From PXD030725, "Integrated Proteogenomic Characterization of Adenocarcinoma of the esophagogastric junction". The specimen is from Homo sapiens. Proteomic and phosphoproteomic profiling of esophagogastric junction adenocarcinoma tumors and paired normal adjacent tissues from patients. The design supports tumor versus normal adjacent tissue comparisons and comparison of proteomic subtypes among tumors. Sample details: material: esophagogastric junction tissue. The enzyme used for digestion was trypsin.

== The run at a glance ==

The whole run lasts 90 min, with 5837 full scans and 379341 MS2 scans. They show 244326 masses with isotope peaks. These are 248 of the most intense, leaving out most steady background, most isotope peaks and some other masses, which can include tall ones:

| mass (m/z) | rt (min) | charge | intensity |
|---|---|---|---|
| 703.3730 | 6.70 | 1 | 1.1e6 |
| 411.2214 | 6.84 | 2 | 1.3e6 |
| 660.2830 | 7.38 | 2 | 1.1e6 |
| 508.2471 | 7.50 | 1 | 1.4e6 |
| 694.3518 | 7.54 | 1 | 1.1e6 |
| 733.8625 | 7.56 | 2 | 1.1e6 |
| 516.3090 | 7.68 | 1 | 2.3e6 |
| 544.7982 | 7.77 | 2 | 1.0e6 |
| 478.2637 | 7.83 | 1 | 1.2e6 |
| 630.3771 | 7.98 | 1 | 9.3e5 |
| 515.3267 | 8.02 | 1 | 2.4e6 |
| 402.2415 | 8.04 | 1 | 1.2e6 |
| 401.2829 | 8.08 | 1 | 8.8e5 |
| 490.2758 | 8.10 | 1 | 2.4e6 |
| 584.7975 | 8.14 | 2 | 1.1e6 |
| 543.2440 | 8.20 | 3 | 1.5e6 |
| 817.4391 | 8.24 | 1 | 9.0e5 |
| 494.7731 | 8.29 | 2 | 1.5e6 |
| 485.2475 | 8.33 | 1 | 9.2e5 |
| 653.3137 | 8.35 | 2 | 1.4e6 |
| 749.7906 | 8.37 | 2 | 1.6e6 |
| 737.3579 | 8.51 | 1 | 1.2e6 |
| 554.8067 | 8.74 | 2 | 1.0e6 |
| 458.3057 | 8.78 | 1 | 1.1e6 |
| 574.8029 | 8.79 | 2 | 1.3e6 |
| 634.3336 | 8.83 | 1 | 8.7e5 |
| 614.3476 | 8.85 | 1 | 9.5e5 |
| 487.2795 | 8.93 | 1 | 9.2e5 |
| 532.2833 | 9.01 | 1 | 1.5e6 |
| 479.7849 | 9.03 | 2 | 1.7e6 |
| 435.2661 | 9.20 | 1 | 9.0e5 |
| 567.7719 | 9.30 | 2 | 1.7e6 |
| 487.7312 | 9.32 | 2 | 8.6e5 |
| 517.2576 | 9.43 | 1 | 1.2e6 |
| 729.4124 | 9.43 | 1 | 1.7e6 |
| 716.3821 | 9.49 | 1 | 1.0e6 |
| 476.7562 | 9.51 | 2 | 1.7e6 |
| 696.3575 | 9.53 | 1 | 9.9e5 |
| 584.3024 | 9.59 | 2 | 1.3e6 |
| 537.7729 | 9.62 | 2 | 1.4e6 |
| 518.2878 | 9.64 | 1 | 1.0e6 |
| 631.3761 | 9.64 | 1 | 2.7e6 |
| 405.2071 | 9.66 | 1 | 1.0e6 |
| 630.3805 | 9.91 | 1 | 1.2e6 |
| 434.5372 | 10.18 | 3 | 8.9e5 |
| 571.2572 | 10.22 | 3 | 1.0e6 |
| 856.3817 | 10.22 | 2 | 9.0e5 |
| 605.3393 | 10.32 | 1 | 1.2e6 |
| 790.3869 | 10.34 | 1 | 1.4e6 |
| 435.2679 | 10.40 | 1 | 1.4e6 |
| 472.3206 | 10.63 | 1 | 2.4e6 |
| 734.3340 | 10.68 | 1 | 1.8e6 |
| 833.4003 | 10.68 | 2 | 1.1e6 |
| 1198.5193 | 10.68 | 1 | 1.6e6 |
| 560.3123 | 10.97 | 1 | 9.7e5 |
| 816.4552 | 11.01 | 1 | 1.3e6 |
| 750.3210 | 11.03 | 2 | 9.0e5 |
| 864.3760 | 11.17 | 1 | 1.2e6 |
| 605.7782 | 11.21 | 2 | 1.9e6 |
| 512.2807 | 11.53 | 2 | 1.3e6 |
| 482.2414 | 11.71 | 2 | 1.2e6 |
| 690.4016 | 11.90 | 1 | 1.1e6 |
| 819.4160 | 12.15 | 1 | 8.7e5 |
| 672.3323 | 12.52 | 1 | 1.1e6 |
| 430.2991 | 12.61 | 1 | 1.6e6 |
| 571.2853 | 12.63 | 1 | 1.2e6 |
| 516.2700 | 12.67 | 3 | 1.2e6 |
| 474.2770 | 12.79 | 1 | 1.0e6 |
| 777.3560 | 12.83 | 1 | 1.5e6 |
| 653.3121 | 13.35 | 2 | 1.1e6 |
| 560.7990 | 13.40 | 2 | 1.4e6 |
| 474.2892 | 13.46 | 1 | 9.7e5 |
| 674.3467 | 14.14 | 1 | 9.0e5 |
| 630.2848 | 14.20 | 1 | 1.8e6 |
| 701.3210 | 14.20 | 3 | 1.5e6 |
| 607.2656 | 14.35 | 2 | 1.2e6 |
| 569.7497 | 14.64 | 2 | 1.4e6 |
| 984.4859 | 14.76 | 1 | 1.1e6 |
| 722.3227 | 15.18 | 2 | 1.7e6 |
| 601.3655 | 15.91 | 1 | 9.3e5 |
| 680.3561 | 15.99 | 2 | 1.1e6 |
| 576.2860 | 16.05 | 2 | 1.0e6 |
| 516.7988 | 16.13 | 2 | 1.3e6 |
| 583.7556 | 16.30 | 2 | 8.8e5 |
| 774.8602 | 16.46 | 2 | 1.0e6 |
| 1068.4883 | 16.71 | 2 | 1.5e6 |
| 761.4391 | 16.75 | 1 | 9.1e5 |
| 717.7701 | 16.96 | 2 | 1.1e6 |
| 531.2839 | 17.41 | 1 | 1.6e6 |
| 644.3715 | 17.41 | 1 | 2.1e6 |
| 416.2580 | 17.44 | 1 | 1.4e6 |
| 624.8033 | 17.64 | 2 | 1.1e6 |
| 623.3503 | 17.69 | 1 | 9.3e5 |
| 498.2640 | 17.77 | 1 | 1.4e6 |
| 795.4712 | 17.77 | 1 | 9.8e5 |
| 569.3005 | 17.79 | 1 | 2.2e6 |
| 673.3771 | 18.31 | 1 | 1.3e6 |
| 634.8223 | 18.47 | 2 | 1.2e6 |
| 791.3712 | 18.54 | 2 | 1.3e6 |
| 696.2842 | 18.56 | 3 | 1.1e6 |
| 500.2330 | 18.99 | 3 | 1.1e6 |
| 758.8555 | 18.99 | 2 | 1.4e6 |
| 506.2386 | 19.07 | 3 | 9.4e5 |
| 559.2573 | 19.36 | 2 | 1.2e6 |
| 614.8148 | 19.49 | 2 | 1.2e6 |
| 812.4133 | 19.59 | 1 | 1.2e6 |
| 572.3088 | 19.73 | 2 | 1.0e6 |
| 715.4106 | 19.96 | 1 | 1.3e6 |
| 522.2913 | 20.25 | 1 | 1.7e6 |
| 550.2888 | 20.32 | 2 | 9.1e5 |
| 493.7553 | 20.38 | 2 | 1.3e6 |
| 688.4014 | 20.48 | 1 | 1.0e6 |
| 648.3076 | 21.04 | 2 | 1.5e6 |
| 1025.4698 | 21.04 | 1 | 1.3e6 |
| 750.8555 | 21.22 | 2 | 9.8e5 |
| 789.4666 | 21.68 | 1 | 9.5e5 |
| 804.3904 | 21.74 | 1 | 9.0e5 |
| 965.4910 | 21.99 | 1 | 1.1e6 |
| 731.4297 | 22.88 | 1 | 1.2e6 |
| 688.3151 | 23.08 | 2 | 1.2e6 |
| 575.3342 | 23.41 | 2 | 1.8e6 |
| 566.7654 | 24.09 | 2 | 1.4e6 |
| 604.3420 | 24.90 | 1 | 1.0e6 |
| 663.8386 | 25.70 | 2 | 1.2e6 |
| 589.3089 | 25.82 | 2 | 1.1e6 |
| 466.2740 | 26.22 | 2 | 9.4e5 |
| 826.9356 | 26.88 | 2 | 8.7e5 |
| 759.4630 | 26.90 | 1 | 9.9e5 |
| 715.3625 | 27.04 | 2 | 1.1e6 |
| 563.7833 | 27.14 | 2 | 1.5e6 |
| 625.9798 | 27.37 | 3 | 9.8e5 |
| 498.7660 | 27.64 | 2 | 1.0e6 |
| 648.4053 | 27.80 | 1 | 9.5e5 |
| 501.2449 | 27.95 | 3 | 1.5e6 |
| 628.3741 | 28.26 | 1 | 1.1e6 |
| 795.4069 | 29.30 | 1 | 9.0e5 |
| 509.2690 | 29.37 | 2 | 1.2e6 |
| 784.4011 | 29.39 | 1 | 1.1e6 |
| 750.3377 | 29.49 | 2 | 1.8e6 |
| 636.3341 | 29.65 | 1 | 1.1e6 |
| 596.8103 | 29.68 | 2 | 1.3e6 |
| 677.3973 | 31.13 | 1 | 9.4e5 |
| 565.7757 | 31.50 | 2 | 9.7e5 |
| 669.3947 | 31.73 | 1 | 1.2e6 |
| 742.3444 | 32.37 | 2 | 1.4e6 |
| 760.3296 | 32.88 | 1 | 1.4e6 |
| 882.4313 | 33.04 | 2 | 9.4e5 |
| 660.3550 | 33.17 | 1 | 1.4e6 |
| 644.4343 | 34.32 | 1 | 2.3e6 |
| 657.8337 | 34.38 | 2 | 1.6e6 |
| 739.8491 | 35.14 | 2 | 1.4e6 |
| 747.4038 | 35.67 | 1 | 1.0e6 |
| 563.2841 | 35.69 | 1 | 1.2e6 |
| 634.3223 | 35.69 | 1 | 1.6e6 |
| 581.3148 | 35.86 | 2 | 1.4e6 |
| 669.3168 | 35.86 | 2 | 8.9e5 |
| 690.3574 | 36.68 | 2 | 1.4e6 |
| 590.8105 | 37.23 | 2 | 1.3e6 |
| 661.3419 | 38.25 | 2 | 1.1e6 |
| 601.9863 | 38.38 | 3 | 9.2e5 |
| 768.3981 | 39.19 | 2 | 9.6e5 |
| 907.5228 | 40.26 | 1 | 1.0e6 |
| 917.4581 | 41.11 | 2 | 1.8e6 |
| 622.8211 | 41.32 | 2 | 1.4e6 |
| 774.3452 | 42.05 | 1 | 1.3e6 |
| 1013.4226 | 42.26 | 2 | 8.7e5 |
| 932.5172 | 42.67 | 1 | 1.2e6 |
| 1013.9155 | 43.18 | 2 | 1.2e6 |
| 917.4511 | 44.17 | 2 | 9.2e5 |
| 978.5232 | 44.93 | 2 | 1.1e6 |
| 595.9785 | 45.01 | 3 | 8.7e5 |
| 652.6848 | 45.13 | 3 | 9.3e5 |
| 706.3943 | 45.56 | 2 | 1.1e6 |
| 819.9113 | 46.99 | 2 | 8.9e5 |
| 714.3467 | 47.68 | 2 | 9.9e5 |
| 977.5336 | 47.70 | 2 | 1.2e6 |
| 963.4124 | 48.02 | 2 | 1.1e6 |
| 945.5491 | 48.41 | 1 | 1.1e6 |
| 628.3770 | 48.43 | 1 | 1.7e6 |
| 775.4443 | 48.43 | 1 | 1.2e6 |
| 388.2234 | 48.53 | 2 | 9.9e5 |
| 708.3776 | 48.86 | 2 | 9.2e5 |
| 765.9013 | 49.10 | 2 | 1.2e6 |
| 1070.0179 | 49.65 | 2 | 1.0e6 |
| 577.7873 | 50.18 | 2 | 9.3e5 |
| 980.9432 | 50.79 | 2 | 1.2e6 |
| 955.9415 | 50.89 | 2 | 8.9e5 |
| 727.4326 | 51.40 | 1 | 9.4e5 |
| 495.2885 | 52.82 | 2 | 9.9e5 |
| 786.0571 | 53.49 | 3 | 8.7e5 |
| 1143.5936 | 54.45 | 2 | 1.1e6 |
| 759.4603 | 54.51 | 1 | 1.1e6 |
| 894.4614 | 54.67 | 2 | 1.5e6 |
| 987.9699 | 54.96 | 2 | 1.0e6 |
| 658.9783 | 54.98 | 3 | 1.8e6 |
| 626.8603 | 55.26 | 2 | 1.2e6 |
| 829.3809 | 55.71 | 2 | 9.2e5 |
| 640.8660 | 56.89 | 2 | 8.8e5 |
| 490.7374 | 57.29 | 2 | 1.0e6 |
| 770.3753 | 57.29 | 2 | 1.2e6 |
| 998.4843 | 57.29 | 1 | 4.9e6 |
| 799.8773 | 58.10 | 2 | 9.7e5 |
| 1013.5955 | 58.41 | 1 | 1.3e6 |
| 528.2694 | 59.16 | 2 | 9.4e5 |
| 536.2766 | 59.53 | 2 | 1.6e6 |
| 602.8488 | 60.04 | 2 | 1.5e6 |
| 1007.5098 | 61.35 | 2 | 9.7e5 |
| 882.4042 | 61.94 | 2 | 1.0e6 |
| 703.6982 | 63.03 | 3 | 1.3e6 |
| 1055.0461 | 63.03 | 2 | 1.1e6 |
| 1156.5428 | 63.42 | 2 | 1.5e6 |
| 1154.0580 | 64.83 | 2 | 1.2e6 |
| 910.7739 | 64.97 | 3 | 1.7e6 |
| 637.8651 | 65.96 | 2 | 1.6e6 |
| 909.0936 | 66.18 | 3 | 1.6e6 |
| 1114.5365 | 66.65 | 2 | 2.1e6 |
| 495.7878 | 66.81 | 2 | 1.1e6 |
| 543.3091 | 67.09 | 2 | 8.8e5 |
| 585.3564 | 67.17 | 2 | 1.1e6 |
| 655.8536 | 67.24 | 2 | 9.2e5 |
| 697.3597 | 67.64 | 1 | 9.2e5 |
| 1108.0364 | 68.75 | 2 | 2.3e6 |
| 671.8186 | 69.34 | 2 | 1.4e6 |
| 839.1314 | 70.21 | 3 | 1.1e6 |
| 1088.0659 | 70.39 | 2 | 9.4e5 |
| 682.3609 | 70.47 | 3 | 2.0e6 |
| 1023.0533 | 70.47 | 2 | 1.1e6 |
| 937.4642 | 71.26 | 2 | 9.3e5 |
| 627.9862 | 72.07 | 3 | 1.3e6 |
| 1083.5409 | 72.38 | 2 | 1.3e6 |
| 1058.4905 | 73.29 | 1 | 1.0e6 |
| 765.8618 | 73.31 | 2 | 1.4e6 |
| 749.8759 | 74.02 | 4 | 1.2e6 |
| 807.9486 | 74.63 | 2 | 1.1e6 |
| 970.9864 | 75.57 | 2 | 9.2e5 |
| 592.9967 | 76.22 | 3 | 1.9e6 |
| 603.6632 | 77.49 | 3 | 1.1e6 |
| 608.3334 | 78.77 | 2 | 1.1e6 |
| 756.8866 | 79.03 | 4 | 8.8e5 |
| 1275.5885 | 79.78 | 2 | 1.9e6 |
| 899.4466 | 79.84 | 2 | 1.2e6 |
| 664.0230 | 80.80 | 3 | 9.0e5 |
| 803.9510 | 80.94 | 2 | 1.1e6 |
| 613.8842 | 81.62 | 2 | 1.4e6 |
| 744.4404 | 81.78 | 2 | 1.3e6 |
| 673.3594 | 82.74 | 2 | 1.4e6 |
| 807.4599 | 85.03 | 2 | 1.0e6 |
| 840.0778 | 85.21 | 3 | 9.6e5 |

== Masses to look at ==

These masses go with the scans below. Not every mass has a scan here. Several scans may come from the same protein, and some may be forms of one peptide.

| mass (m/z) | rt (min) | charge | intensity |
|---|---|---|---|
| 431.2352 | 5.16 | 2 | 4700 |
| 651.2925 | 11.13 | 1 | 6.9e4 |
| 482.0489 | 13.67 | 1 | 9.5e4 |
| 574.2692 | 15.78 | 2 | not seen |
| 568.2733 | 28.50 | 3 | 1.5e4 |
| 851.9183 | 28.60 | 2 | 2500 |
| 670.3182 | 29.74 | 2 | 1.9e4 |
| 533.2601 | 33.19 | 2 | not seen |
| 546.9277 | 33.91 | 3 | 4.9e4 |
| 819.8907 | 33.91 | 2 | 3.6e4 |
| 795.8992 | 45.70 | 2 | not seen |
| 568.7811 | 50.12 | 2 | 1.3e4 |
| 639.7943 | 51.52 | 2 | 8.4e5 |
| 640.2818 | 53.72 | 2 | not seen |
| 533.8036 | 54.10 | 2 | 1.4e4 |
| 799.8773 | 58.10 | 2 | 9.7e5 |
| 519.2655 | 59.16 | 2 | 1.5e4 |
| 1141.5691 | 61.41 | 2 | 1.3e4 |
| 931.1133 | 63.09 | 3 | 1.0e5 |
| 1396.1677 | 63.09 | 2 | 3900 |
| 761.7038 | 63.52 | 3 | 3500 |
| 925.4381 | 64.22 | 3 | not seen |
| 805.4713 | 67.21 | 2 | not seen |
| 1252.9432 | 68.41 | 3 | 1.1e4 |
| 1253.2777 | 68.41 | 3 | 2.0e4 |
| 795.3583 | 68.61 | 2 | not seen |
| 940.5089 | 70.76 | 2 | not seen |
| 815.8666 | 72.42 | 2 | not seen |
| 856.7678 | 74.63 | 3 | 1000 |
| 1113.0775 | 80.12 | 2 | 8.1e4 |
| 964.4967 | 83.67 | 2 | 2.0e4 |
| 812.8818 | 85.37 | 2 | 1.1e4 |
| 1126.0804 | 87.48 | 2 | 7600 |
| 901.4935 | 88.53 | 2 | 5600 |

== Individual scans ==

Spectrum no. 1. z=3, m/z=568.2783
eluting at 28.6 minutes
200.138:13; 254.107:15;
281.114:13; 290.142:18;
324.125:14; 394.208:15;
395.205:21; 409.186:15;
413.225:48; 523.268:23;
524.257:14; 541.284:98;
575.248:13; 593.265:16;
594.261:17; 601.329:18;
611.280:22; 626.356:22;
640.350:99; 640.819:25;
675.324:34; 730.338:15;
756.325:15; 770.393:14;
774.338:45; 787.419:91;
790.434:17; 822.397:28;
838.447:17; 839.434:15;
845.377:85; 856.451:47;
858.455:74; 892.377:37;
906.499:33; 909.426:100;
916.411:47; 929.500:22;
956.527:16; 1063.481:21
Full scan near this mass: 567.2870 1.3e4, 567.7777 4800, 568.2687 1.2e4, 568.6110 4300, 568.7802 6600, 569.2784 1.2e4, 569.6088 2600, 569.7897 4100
Fragment annotation:
413.225  y3
541.284  y4
640.350  y5
787.419  y6
394.208  y6²⁺
858.455  y7
929.500  y8
640.819  y11²⁺
324.125  b3
611.280  b6
774.338  b7
845.377  b8
916.411  b9
1063.481  b10
523.268  y4-H2O
524.257  y4-NH3
770.393  y6-NH3
593.265  b6-H2O
756.325  b7-H2O
Peptide call: ADHVSTYAAFVQTHR
Certainty: very strong

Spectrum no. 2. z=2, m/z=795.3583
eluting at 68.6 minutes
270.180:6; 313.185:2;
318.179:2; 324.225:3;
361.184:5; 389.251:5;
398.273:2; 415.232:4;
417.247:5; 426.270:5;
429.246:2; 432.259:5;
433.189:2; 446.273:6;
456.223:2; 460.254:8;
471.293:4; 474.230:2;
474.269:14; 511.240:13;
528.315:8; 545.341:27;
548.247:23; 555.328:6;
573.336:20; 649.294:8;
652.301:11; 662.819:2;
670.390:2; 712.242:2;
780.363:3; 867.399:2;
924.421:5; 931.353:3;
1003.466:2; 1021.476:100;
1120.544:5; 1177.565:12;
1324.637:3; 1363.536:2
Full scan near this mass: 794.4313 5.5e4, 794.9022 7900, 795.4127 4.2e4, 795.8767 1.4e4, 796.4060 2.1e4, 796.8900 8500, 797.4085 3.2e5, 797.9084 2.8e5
Fragment annotation:
652.301  y6
780.363  y7
931.353  y8
1363.536  y12
324.225  b3
528.315  b5
Peptide call: IIPGFMC[+47.9847]QGGDFTR
Certainty: weak

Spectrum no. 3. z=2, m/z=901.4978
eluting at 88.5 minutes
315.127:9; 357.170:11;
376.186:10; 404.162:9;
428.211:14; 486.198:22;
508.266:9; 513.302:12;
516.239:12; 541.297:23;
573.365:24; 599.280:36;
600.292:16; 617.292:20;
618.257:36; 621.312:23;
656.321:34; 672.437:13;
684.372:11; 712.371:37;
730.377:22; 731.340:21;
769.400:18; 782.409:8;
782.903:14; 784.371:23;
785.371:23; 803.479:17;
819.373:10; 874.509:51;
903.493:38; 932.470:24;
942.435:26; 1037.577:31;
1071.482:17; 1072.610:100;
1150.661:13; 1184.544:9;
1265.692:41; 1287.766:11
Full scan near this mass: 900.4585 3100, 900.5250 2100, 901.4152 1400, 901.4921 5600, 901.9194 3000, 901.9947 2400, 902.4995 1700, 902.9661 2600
Fragment annotation:
1072.610  y9
516.239  b4
617.292  b5
730.377  b6
599.280  b5-H2O
712.371  b6-H2O
428.211  int. AIEN
Peptide call: LC[+57.0215]ELTIPLAIENFLR
Certainty: weak

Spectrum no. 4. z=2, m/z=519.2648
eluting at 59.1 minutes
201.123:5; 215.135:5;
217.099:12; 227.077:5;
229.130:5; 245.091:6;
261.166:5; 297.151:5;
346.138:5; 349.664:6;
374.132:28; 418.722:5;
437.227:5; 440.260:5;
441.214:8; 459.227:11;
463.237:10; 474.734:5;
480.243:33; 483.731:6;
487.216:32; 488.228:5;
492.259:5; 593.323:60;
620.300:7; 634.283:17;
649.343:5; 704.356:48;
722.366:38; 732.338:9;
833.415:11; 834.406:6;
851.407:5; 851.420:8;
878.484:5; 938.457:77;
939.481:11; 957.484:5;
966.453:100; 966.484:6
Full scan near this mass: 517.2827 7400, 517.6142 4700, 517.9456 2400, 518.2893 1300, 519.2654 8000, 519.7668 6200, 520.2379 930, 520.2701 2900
Fragment annotation:
480.243  y4
593.323  y5
704.356  y6
851.420  y7
938.457  y8
833.415  y7-H2O
834.406  y7-NH3
346.138  int. SFE[-18.0106]
Peptide call: VSFE[-18.0106]LFADK
Certainty: weak
Alternatives: VS[-18.0106]FELFADK (very weak)
Localization is not certain.

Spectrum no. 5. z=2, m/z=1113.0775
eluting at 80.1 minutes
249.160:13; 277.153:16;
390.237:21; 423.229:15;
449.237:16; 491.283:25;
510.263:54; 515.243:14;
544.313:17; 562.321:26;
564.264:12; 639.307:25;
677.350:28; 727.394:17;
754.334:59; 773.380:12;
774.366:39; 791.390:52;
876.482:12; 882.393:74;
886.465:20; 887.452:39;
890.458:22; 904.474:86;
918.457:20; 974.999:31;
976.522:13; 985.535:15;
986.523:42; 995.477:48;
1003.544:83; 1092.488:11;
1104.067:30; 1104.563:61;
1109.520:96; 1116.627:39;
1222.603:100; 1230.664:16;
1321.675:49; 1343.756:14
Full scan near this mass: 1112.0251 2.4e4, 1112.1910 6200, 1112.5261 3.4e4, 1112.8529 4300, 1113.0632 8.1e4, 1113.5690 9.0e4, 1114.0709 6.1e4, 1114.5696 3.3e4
Fragment annotation:
423.229  y3
510.263  y4
639.307  y5
754.334  y6
882.393  y7
995.477  y8
1109.520  y9
1222.603  y10
1321.675  y11
918.457  y16²⁺
974.999  y17²⁺
277.153  b2
390.237  b3
491.283  b4
562.321  b5
677.350  b6
791.390  b7
904.474  b8
1003.544  b9
1116.627  b10
1230.664  b11
1343.756  b12
1092.488  y9-NH3
544.313  b5-H2O
773.380  b7-H2O
774.366  b7-NH3
886.465  b8-H2O
887.452  b8-NH3
985.535  b9-H2O
986.523  b9-NH3
249.160  a2
876.482  a8
1104.067  p-H2O²⁺
1104.563  p-NH3²⁺
449.237  int. YLTA
Peptide call: IYLTADNLVLNLQDESFTR
Certainty: very strong

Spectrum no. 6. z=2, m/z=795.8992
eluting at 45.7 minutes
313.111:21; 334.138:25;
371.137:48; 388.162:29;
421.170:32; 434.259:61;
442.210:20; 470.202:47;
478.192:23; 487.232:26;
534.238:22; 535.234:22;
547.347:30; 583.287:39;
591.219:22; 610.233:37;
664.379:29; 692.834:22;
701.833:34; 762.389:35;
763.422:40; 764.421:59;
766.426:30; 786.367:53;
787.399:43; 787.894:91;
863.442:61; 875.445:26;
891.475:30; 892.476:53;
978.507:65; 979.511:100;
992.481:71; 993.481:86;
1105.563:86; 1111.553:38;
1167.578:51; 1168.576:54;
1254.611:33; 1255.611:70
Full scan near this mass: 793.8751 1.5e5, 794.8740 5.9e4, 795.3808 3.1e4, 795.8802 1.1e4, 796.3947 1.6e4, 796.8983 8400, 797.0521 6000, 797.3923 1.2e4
Fragment annotation:
762.389  y7
863.442  y8
992.481  y9
1105.563  y10
993.481  y9+i
Peptide call: [-17.0265]-QM[+15.9949]QVLETC[+57.0215]VATVGR
Certainty: strong

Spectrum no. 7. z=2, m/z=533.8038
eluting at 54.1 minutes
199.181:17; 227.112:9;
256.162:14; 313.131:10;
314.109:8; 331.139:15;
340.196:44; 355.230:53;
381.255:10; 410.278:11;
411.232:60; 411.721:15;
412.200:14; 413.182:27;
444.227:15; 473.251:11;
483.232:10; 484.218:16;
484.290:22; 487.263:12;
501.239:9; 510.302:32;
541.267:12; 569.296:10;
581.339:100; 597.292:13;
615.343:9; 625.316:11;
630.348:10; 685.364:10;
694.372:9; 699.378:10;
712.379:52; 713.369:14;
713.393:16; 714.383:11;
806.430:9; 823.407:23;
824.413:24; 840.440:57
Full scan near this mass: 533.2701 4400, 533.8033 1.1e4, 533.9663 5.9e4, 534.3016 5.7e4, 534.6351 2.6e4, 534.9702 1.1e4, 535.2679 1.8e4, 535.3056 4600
Fragment annotation:
227.112  y2
340.196  y3
411.232  y4
510.302  y5
581.339  y6
712.379  y7
840.440  y8
355.230  b3
823.407  y8-NH3
199.181  a2
256.162  int. ALA
444.227  int. IQMA
824.413  y8-NH3+i
Peptide call: LIQMAVALAH
Certainty: very strong

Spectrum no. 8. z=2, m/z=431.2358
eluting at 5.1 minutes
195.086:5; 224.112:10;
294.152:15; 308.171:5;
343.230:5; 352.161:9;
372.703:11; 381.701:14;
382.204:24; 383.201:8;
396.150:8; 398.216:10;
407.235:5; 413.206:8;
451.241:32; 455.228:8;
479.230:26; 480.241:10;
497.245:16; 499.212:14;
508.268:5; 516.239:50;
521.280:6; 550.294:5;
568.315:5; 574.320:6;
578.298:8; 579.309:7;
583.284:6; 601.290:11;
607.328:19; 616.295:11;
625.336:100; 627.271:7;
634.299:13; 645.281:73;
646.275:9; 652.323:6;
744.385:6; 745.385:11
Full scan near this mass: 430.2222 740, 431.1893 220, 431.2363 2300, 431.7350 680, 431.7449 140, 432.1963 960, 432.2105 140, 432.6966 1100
Fragment annotation:
398.216  y4
455.228  y5
568.315  y6
625.336  y7
381.701  y8²⁺
294.152  b3
407.235  b4
521.280  b6
578.298  b7
308.171  int. HGI
Peptide call: VHGIGGGHK
Certainty: very strong

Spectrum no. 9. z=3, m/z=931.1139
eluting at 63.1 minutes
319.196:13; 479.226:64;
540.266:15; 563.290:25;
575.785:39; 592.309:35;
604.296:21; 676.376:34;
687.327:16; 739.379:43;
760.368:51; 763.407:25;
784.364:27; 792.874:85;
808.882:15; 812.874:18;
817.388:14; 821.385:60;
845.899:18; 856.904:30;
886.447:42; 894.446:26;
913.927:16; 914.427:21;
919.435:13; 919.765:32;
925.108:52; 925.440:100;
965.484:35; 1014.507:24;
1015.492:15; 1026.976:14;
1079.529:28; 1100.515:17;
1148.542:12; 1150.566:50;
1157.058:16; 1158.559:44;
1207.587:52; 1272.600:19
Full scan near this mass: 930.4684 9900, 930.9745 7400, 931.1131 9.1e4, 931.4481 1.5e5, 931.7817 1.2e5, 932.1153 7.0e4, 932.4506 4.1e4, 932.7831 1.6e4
Fragment annotation:
319.196  y3
479.226  y4
592.309  y5
739.379  y6
886.447  y7
1014.507  y8
1158.559  y10
1272.600  y11
687.327  y12²⁺
792.874  y14²⁺
821.385  y15²⁺
856.904  y16²⁺
913.927  y17²⁺
563.290  b6
676.376  b7
763.407  b8
894.446  b9
965.484  b10
1079.529  b11
540.266  b11²⁺
1150.566  b12
575.785  b12²⁺
1207.587  b13
604.296  b13²⁺
760.368  b16²⁺
817.388  b17²⁺
845.899  b18²⁺
1026.976  b21²⁺
1100.515  b22²⁺
1157.058  b23²⁺
784.364  y14-NH3²⁺
812.874  y15-NH3²⁺
808.882  b17-NH3²⁺
1148.542  b23-NH3²⁺
925.108  p-H2O³⁺
925.440  p-NH3³⁺
914.427  y17²⁺+i
Peptide call: HTGPGILSMANAGPNTNGSQFFIC[+57.0215]TAK
Certainty: very strong

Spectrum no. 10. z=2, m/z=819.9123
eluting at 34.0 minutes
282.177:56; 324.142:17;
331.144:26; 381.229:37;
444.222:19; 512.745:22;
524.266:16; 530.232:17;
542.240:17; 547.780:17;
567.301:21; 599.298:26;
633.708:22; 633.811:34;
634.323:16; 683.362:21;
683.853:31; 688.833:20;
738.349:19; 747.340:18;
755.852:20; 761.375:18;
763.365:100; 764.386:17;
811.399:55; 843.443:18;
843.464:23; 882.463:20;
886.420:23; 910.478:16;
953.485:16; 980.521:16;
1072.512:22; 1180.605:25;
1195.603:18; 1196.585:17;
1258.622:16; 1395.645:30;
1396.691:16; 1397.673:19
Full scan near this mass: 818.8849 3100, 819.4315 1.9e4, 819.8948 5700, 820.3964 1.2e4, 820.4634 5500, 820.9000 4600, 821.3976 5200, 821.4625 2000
Fragment annotation:
381.229  y3
567.301  y4
843.443  y6
980.521  y7
1195.603  y9
633.811  y10²⁺
683.362  y11²⁺
763.365  y12²⁺
444.222  b4
1072.512  b9
1258.622  b10
1395.645  b11
738.349  b12-NH3²⁺
811.399  p-NH3²⁺
324.142  int. WH
Peptide call: IC[+57.0215]VANTHLYWHPK
Certainty: very strong

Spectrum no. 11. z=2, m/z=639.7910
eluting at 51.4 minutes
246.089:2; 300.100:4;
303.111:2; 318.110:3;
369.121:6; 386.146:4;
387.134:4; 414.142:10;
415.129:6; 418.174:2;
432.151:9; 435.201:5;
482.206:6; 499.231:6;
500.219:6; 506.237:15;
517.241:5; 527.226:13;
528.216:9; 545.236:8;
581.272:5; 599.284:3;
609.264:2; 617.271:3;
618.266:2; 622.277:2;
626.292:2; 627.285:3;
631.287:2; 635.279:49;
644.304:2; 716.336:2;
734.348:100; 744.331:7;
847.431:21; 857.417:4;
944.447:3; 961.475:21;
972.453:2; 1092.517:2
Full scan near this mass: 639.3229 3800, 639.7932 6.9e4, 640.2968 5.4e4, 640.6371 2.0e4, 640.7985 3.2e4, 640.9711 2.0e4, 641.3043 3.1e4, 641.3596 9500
Fragment annotation:
435.201  y3
506.237  y4
635.279  y5
734.348  y6
847.431  y7
961.475  y8
1092.517  y9
318.110  b3
432.151  b4
545.236  b5
644.304  b6
418.174  y3-NH3
617.271  y5-H2O
716.336  y6-H2O
944.447  y8-NH3
300.100  b3-H2O
414.142  b4-H2O
415.129  b4-NH3
527.226  b5-H2O
626.292  b6-H2O
517.241  a5
246.089  int. MN
303.111  int. GMN
Peptide call: EGMNIVEAMER
Certainty: very strong

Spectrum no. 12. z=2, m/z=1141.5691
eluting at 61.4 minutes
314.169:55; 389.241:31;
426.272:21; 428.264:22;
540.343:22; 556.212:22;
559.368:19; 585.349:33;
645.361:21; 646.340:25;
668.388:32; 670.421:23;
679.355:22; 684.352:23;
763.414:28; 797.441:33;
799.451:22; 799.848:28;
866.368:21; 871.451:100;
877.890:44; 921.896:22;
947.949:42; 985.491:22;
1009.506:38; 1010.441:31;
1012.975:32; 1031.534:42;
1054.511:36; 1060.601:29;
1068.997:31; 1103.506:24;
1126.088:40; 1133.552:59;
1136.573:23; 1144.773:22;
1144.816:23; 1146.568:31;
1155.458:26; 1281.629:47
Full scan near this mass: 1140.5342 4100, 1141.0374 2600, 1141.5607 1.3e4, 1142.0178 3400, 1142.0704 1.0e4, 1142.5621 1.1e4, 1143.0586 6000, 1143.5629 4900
Fragment annotation:
389.241  y3
645.361  y6
871.451  y8
1136.573  y10
314.169  b3
540.343  b5
668.388  b6
797.441  b7
1031.534  b9
1146.568  b10
Peptide call: AIELLQEFSDQHPENAAEIK
Certainty: strong

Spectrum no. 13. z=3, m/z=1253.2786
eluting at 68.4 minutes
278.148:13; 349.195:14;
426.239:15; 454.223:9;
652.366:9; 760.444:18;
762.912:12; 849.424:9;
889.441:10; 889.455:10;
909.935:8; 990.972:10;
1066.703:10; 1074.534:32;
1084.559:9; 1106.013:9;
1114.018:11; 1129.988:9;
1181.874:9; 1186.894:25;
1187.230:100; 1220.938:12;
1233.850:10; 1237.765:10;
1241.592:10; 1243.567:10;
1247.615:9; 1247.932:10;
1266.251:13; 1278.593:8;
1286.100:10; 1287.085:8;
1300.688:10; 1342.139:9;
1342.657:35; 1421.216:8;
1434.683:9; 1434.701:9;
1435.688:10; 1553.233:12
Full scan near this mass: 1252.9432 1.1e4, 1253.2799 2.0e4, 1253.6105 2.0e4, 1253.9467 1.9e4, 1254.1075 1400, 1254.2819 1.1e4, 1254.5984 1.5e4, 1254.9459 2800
Fragment annotation:
278.148  y2
349.195  y3
889.455  y8
1074.534  y10
1300.688  y12
990.972  y18²⁺
1553.233  y28²⁺
1186.894  y32³⁺
652.366  b6
1342.139  b24²⁺
1434.683  b26²⁺
1187.230  y32³⁺+i
Peptide call: VVPENLGLQEGTHELC[+57.0215]YNTAC[+57.0215]ALIGQGQLNQAMK with an M+1 precursor
Certainty: weak

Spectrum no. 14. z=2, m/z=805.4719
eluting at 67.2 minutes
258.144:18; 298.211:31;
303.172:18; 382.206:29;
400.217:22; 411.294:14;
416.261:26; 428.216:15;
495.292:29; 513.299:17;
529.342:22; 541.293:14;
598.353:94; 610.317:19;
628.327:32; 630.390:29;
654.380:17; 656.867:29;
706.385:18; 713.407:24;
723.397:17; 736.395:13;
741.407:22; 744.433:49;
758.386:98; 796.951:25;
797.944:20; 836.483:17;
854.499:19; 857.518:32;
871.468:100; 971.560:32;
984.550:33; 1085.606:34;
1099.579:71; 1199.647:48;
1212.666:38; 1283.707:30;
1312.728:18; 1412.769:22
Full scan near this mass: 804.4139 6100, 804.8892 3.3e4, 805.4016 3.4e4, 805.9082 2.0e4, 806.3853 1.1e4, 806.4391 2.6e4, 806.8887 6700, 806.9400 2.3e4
Fragment annotation:
303.172  y2
416.261  y3
529.342  y4
630.390  y5
744.433  y6
857.518  y7
971.560  y8
1085.606  y9
1199.647  y10
1312.728  y11
656.867  y11²⁺
713.407  y12²⁺
298.211  b3
411.294  b4
736.395  b7-NH3
796.951  p-NH3²⁺
Peptide call: IAILNNNLNTLIQR
Certainty: very strong

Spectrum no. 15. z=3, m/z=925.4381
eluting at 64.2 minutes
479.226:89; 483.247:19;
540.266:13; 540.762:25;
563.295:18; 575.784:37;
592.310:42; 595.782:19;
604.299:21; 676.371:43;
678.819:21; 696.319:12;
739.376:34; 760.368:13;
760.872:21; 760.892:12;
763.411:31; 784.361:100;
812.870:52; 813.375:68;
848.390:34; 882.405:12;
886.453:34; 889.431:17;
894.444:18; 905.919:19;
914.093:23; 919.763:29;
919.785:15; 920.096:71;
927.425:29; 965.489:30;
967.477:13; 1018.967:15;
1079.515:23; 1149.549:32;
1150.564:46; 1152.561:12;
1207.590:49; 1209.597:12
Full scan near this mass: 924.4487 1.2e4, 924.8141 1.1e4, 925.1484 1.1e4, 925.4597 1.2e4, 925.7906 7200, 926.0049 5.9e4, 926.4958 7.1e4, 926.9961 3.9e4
Fragment annotation:
479.226  y4
592.310  y5
739.376  y6
886.453  y7
678.819  y12²⁺
784.361  y14²⁺
812.870  y15²⁺
848.390  y16²⁺
563.295  b6
676.371  b7
763.411  b8
894.444  b9
965.489  b10
483.247  b10²⁺
1079.515  b11
540.266  b11²⁺
1150.564  b12
575.784  b12²⁺
1207.590  b13
604.299  b13²⁺
760.368  b16²⁺
595.782  b13-NH3²⁺
919.763  p-NH3³⁺
760.872  b16²⁺+i
813.375  y15²⁺+i
920.096  p-NH3³⁺+i
Peptide call: HTGPGILSMANAGPNTN[-17.0265]GSQFFIC[+57.0215]TAK
Certainty: weak
Alternatives: HTGPGILSMANAGPNTNGSQ[-17.0265]FFIC[+57.0215]TAK (very weak); HTGPGILSMANAGPN[-17.0265]TNGSQFFIC[+57.0215]TAK (very weak)
Localization is not certain.

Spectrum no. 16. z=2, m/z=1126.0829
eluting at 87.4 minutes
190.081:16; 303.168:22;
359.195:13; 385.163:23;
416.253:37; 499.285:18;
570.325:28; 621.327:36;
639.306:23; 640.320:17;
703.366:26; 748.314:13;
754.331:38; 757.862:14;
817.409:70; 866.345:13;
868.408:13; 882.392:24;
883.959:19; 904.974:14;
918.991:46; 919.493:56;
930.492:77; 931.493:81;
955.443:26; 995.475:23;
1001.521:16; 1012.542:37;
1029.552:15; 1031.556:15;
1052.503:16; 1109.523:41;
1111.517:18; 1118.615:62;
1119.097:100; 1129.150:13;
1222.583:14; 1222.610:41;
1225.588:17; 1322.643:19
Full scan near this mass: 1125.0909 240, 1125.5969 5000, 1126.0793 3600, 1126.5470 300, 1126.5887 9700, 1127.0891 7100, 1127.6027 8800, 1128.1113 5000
Relative to scan 5, this peptide measures about 26.01 Da heavier. Shared peaks include scan 5's y5, y6, y7, y8, y9 and y10. Moved by the same mass: that scan's b2 to 303.168, b3 to 416.253, b6 to 703.366, b7 to 817.409, b8 to 930.492.
Fragment annotation:
639.306  y5
754.331  y6
882.392  y7
995.475  y8
1109.523  y9
1222.610  y10
303.168  b2
416.253  b3
703.366  b6
817.409  b7
930.492  b8
1029.552  b9
499.285  b4-H2O
570.325  b5-H2O
1012.542  b9-NH3
931.493  b8+i
Peptide call: [+26.0157]-IYLTADNLVLNLQDESFTR
Certainty: strong

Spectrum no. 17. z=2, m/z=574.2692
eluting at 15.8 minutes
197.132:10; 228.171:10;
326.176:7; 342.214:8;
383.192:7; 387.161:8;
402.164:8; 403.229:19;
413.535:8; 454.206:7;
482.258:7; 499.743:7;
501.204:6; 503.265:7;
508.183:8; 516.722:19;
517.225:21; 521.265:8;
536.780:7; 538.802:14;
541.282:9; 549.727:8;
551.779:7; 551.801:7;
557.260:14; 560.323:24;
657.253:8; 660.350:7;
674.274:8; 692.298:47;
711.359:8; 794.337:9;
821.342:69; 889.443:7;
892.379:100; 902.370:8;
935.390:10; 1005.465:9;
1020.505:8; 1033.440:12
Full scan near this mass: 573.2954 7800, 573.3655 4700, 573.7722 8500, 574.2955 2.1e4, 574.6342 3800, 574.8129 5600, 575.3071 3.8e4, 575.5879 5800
Fragment annotation:
403.229  y3
692.298  y5
821.342  y6
892.379  y7
1005.465  y8
228.171  a3
Peptide call: AAIAEC[+57.0215]EEVR
Certainty: very strong

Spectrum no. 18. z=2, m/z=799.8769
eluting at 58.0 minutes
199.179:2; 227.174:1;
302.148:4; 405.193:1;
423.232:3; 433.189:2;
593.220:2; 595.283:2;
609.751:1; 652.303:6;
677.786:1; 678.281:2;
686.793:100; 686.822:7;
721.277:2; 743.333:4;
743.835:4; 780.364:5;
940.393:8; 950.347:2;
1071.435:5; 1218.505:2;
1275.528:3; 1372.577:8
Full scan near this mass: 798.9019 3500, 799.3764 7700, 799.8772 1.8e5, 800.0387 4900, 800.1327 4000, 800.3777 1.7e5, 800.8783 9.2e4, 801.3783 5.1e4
Fragment annotation:
423.232  y3
595.283  y5
652.303  y6
780.364  y7
940.393  y8
1071.435  y9
1218.505  y10
609.751  y10²⁺
1275.528  y11
1372.577  y12
686.793  y12²⁺
743.333  y13²⁺
227.174  b2
677.786  y12-H2O²⁺
678.281  y12-NH3²⁺
199.179  a2
302.148  int. PGF
433.189  int. PGFM
593.220  int. PGFMC[+57.0215]
721.277  int. PGFMC[+57.0215]Q
743.835  y13²⁺+i
Peptide call: IIPGFMC[+57.0215]QGGDFTR
Certainty: very strong

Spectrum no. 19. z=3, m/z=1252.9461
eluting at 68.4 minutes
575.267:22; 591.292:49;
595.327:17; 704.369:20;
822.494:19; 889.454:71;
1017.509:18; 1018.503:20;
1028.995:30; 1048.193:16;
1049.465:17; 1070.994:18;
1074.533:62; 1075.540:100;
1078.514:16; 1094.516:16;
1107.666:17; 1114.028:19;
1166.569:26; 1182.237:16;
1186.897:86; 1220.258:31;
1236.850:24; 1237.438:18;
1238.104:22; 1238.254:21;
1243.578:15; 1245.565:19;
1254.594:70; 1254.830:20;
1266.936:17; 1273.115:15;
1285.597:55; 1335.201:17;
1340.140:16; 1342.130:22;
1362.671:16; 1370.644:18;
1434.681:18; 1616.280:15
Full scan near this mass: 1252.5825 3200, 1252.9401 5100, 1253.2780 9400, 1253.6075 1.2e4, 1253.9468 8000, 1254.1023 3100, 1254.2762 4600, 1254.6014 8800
Fragment annotation:
591.292  y5
704.369  y6
889.454  y8
1017.509  y9
1074.533  y10
1070.994  y19²⁺
1186.897  y32³⁺
1285.597  b23²⁺
1342.130  b24²⁺
1370.644  b25²⁺
1434.681  b26²⁺
Peptide call: VVPENLGLQEGTHELC[+57.0215]YNTAC[+57.0215]ALIGQGQLNQAMK
Certainty: weak

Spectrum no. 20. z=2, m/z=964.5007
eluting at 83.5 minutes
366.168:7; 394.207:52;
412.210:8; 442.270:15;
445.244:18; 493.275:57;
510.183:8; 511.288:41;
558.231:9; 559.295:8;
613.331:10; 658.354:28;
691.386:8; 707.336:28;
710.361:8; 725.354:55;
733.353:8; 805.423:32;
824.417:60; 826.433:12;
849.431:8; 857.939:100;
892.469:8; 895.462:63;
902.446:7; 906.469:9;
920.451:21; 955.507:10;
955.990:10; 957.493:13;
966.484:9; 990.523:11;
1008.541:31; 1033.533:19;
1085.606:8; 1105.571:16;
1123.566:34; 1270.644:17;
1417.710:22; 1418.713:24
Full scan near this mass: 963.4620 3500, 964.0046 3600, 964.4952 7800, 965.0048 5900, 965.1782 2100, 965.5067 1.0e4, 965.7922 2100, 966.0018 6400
Fragment annotation:
442.270  y4
725.354  y7
824.417  y8
895.462  y9
1008.541  y10
1123.566  y11
1270.644  y12
1417.710  y13
857.939  y16²⁺
511.288  b5
658.354  b6
805.423  b7
920.451  b8
1033.533  b9
707.336  y7-H2O
990.523  y10-H2O
1105.571  y11-H2O
849.431  y16-NH3²⁺
394.207  b4-H2O
493.275  b5-H2O
902.446  b8-H2O
955.990  p-NH3²⁺
445.244  int. PTVF
1418.713  y13+i
Peptide call: VNPTVFFDIAVD[-18.0106]GEPLGR
Certainty: weak
Alternatives: VNPTVFFDIAVDGE[-18.0106]PLGR (very weak)
Localization is not certain.

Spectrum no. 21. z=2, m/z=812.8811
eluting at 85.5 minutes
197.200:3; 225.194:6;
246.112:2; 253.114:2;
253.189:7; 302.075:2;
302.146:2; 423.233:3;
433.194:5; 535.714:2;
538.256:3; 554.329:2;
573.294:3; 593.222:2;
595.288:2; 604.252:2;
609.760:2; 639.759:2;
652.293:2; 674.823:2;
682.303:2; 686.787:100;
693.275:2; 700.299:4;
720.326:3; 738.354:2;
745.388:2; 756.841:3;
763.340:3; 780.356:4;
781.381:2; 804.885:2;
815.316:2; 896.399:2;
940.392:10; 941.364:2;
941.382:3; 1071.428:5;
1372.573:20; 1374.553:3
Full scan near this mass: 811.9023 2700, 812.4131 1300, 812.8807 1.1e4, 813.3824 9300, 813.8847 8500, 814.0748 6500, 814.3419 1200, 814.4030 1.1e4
Compared with scan 18, this peptide measures about 26.01 Da heavier. The peaks in common include that scan's y5, y6, y7, y8, y9, y10²⁺, y12 and y12²⁺. Shifted by that mass: scan 18's b2 to 253.189.
Fragment annotation:
423.233  y3
538.256  y4
595.288  y5
652.293  y6
780.356  y7
940.392  y8
1071.428  y9
609.760  y10²⁺
1372.573  y12
686.787  y12²⁺
253.189  b2
554.329  b5
763.340  y7-NH3
225.194  a2
302.146  int. PGF
Peptide call: [+26.0157]-IIPGFMC[+57.0215]QGGDFTR
Certainty: strong

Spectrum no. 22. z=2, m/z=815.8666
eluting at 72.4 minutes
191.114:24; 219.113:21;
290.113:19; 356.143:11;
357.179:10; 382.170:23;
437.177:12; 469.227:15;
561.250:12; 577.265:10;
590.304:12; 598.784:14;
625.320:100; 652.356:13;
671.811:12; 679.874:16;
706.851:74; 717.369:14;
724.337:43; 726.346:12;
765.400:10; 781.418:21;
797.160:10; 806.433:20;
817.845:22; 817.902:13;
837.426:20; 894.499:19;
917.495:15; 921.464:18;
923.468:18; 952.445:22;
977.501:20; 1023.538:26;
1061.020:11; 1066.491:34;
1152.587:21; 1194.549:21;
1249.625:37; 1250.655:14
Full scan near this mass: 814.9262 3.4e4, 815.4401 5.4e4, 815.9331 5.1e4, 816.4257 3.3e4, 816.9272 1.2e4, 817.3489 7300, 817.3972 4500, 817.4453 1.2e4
Fragment annotation:
577.265  y4
724.337  y5
837.426  y6
952.445  y7
1066.491  y8
1194.549  y9
290.113  b3
437.177  b4
Peptide call: SMAFQNDIFEWSR
Certainty: very strong

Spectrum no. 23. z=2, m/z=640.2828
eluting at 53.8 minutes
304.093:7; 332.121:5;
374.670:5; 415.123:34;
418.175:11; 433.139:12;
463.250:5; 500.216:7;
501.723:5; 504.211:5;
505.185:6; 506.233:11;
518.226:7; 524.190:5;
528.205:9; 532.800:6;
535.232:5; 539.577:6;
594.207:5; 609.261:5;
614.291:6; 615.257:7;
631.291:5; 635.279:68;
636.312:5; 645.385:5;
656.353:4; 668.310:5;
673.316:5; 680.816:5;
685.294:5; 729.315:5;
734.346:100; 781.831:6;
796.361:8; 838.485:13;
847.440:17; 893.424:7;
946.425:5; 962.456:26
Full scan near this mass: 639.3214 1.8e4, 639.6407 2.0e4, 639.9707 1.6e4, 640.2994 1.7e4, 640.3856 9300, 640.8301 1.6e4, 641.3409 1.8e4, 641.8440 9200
Against scan 11, the neutral mass is about 0.98 Da heavier. Recurring here: that scan's y4, y5, y6 and y7. Moved by the same mass: scan 11's b4 to 433.139, y8 to 962.456.
Fragment annotation:
506.233  y4
635.279  y5
734.346  y6
847.440  y7
962.456  y8
433.139  b4
418.175  y3-NH3
415.123  b4-H2O
528.205  b5-H2O
631.291  p-H2O²⁺
304.093  int. GMN[+0.9840]
Peptide call: EGMN[+0.9840]IVEAMER
Certainty: very strong

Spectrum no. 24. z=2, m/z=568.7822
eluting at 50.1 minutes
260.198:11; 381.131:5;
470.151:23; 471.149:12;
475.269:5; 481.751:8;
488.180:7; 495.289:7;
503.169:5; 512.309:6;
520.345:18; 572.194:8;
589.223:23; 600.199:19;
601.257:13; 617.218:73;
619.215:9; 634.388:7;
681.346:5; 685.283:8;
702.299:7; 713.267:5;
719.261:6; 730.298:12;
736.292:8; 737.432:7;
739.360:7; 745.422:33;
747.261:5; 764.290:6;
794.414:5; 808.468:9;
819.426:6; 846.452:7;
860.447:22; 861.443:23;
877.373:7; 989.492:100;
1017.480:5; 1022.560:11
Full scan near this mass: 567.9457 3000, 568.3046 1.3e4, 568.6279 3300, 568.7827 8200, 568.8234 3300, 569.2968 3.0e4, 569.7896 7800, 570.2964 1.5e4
Fragment annotation:
260.198  y2
520.345  y4
634.388  y5
745.422  y6
860.447  y7
989.492  y8
503.169  b4
617.218  b5
764.290  b6
877.373  b7
600.199  b5-NH3
747.261  b6-NH3
589.223  a5
736.292  a6
470.151  int. EDE[-18.0106]N
488.180  int. DE[-18.0106]NF
861.443  y7+i
Peptide call: FEDE[-18.0106]NFILK
Certainty: moderate
Alternatives: FED[-18.0106]ENFILK (very weak)
Localization is not certain.

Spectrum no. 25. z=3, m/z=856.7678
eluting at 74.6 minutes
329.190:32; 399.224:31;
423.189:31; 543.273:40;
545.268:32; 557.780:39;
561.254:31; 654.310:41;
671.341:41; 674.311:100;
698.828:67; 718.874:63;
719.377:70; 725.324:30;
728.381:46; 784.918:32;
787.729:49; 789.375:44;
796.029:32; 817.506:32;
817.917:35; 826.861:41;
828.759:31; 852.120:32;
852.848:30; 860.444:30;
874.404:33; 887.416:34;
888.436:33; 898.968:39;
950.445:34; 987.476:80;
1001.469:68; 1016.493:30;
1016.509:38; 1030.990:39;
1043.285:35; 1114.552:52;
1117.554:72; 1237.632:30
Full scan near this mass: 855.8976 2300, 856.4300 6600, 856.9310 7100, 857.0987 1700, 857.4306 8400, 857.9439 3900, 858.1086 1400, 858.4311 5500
Fragment annotation: no ion series assigned
Peptide call: unknown

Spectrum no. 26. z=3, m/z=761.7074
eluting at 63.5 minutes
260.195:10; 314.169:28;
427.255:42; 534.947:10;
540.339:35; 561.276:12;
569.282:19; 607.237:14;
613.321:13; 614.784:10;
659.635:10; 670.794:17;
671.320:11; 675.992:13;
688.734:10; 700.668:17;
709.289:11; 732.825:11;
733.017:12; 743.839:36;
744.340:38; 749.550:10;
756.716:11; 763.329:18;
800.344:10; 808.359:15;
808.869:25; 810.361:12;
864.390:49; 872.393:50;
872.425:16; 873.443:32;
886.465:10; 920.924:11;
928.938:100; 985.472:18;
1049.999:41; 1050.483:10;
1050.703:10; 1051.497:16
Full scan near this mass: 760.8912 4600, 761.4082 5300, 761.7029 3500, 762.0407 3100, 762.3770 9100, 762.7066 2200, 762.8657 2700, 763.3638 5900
Relative to scan 12, the neutral mass is about 0.98 Da heavier. Recurring here: that scan's b3 and b5. Shifted by that mass: that scan's y8 to 872.425.
Fragment annotation:
260.195  y2
872.425  y8
569.282  y10²⁺
743.839  y13²⁺
808.359  y14²⁺
872.393  y15²⁺
928.938  y16²⁺
985.472  y17²⁺
1049.999  y18²⁺
314.169  b3
427.255  b4
540.339  b5
744.340  y13²⁺+i
Peptide call: AIELLQEFSDQHPEN[+0.9840]AAEIK
Certainty: moderate

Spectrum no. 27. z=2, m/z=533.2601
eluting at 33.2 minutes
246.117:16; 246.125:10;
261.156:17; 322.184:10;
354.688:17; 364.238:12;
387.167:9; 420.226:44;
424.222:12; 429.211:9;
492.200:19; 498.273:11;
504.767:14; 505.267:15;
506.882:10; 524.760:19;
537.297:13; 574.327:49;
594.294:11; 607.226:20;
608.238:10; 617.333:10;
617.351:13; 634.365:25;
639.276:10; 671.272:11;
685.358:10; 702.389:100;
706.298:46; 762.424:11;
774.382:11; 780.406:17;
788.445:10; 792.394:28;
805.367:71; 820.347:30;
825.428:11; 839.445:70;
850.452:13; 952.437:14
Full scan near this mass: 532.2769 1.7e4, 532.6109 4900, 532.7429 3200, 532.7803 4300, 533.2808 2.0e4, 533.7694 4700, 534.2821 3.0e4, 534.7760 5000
Fragment annotation: no ion series assigned
Peptide call: no peptide assigned

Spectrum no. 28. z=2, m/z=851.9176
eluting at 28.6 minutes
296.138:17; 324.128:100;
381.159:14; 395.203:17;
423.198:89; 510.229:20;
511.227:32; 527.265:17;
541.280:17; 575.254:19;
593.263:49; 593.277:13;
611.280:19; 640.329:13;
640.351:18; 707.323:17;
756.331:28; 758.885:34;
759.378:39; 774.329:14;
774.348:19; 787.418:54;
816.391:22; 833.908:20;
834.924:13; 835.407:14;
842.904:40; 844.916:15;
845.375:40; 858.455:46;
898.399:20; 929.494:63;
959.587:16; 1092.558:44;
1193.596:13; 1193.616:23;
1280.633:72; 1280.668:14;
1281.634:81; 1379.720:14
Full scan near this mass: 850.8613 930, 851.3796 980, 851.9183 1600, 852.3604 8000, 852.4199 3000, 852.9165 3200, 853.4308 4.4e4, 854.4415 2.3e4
The same neutral mass as scan 1, at another charge and at about the same time. The peaks in common include scan 1's b6, b7, b8, y4, y5, y6, y7 and y8.
Fragment annotation:
541.280  y4
640.351  y5
787.418  y6
858.455  y7
929.494  y8
1092.558  y9
1193.596  y10
1280.633  y11
1379.720  y12
758.885  y13²⁺
816.391  y14²⁺
324.128  b3
423.198  b4
510.229  b5
611.280  b6
774.348  b7
845.375  b8
593.263  b6-H2O
756.331  b7-H2O
898.399  b9-H2O
296.138  a3
395.203  a4
842.904  p-H2O²⁺
1281.634  y11+i
Peptide call: ADHVSTYAAFVQTHR
Certainty: very strong

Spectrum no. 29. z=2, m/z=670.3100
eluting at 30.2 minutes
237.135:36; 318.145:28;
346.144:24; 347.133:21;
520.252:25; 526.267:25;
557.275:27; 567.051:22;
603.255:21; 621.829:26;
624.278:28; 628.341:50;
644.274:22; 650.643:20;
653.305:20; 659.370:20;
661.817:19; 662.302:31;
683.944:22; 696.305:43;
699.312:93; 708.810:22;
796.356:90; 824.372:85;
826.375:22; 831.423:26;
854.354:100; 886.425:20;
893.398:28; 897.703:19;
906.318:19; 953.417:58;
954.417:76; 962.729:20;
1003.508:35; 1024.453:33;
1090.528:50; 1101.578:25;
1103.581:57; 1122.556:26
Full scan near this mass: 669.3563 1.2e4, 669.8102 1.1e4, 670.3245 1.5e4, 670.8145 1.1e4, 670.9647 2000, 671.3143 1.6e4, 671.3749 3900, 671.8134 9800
Fragment annotation: no ion series assigned
Peptide call: not identified

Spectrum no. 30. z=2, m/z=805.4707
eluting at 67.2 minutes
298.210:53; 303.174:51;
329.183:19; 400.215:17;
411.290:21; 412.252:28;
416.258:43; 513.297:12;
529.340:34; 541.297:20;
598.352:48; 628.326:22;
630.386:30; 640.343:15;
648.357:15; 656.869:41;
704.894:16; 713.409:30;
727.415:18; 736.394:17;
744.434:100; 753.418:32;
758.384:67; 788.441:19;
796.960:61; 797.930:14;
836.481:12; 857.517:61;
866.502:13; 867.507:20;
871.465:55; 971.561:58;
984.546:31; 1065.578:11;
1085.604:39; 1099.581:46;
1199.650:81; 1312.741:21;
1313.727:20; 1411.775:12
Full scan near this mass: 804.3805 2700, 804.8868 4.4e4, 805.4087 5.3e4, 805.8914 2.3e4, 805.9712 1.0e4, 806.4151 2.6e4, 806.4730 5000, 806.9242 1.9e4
The same precursor as scan 14 and at about the same time. Recurring here: scan 14's y6, y7, y8, y9, y10, y11, y11²⁺ and y12²⁺.
Fragment annotation:
303.174  y2
416.258  y3
529.340  y4
630.386  y5
744.434  y6
857.517  y7
971.561  y8
1085.604  y9
1199.650  y10
1312.741  y11
656.869  y11²⁺
713.409  y12²⁺
298.210  b3
411.290  b4
753.418  b7
866.502  b8
727.415  y6-NH3
648.357  y11-NH3²⁺
704.894  y12-NH3²⁺
736.394  b7-NH3
796.960  p-NH3²⁺
329.183  int. LNT
412.252  int. AILN
Peptide call: IAILNNNLNTLIQR
Certainty: very strong

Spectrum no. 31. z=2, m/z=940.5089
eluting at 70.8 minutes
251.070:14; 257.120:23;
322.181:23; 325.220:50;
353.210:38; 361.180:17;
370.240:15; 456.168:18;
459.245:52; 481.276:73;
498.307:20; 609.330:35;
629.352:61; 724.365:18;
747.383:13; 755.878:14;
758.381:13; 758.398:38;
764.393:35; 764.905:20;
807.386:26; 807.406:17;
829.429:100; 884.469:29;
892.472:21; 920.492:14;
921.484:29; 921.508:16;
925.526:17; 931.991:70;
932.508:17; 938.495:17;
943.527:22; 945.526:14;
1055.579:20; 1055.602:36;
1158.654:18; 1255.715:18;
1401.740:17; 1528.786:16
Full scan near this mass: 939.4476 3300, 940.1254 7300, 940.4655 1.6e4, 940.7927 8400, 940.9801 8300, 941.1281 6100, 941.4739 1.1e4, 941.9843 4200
Fragment annotation:
459.245  y3
629.352  y5
758.398  y6
829.429  y7
1055.602  y9
764.393  y13²⁺
481.276  b5
609.330  b6
724.365  b7
938.495  b9
755.878  y13-NH3²⁺
807.406  b8-H2O
920.492  b9-H2O
931.991  p-NH3²⁺
Peptide call: [+26.0157]-IGGVQQDTILAEGLHFR
Certainty: strong

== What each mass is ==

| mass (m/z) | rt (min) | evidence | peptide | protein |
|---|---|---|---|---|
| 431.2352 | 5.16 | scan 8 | VHGIGGGHK | MRPL2 |
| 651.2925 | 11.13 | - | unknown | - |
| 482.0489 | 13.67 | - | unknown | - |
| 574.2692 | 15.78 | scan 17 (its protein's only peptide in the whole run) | AAIAEC[+57.0215]EEVR | POLR2M (rests on one peptide) |
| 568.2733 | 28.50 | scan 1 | ADHVSTYAAFVQTHR | HLA-DPA1 |
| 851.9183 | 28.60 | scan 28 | ADHVSTYAAFVQTHR | HLA-DPA1 |
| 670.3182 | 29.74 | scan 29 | unknown | - |
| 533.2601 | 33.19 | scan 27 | unknown | - |
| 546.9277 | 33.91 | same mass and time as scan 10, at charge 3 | IC[+57.0215]VANTHLYWHPK | PDE12 |
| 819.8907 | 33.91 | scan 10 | IC[+57.0215]VANTHLYWHPK | PDE12 |
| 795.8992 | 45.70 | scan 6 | [-17.0265]-QM[+15.9949]QVLETC[+57.0215]VATVGR | MRPL2 |
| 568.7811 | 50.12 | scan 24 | FEDE[-18.0106]NFILK (site uncertain) | PPIA |
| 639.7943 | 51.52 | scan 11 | EGMNIVEAMER | PPIA |
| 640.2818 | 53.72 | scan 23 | EGMN[+0.9840]IVEAMER | PPIA |
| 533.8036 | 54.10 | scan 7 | LIQMAVALAH | PDE12 |
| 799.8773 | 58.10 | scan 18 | IIPGFMC[+57.0215]QGGDFTR | PPIA (or a close relative) |
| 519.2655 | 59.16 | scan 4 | VSFE[-18.0106]LFADK (uncertain) | PPIA, if the peptide is right |
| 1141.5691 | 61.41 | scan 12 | AIELLQEFSDQHPENAAEIK | SRP72 |
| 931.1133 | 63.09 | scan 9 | HTGPGILSMANAGPNTNGSQFFIC[+57.0215]TAK | PPIA |
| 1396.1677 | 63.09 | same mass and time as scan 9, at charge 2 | HTGPGILSMANAGPNTNGSQFFIC[+57.0215]TAK | PPIA |
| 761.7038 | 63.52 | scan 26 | AIELLQEFSDQHPEN[+0.9840]AAEIK (uncertain) | SRP72, if the peptide is right |
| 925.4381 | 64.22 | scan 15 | HTGPGILSMANAGPNTN[-17.0265]GSQFFIC[+57.0215]TAK (only a guess) | PPIA, if the peptide is right |
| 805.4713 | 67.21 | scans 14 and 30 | IAILNNNLNTLIQR | HLA-DPA1 |
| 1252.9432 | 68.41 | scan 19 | VVPENLGLQEGTHELC[+57.0215]YNTAC[+57.0215]ALIGQGQLNQAMK (uncertain) | SRP72, if the peptide is right |
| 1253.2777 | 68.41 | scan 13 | VVPENLGLQEGTHELC[+57.0215]YNTAC[+57.0215]ALIGQGQLNQAMK with an M+1 precursor (uncertain) | SRP72, if the peptide is right |
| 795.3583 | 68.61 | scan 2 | IIPGFMC[+47.9847]QGGDFTR (only a guess) | PPIA (or a close relative), if the peptide is right |
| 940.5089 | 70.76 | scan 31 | [+26.0157]-IGGVQQDTILAEGLHFR | PHB2 |
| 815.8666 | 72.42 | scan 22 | SMAFQNDIFEWSR | SCD5 |
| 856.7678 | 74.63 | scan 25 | unknown | - |
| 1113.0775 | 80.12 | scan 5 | IYLTADNLVLNLQDESFTR | PHB2 |
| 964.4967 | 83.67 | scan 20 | VNPTVFFDIAVD[-18.0106]GEPLGR (site uncertain) | PPIA |
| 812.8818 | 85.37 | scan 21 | [+26.0157]-IIPGFMC[+57.0215]QGGDFTR | PPIA (or a close relative) |
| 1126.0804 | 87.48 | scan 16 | [+26.0157]-IYLTADNLVLNLQDESFTR | PHB2 |
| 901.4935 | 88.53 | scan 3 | LC[+57.0215]ELTIPLAIENFLR (uncertain) | GSTCD, if the peptide is right |

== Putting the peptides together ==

- Scans 1, 14, 28 and 30: 2 peptides of HLA class II histocompatibility antigen, DP alpha 1 chain (HLA-DPA1, P20036). These scans cover residues 34-48 and 94-107 of its 260 residues.
- Scans 5, 16 and 31: 2 peptides of Prohibitin-2 (PHB2, Q99623). These scans cover residues 55-71 and 271-289 of its 299 residues.
- Scans 6 and 8: 2 peptides of Large ribosomal subunit protein uL2m (MRPL2, Q5T653). These scans cover residues 93-101 and 233-246 of its 305 residues.
- Scans 7 and 10: 2 peptides of 2',5'-phosphodiesterase 12 (PDE12, Q6L8Q7). These scans cover residues 450-462 and 468-477 of its 609 residues.
- Scans 9, 11, 18, 20, 21, 23 and 24: 5 peptides of Peptidyl-prolyl cis-trans isomerase A (PPIA, P62937). These scans cover residues 2-19, 56-69, 83-118 and 134-144 of its 165 residues. 1 of the peptides could also come from a close relative. Scans 2, 4 and 15 may belong here too.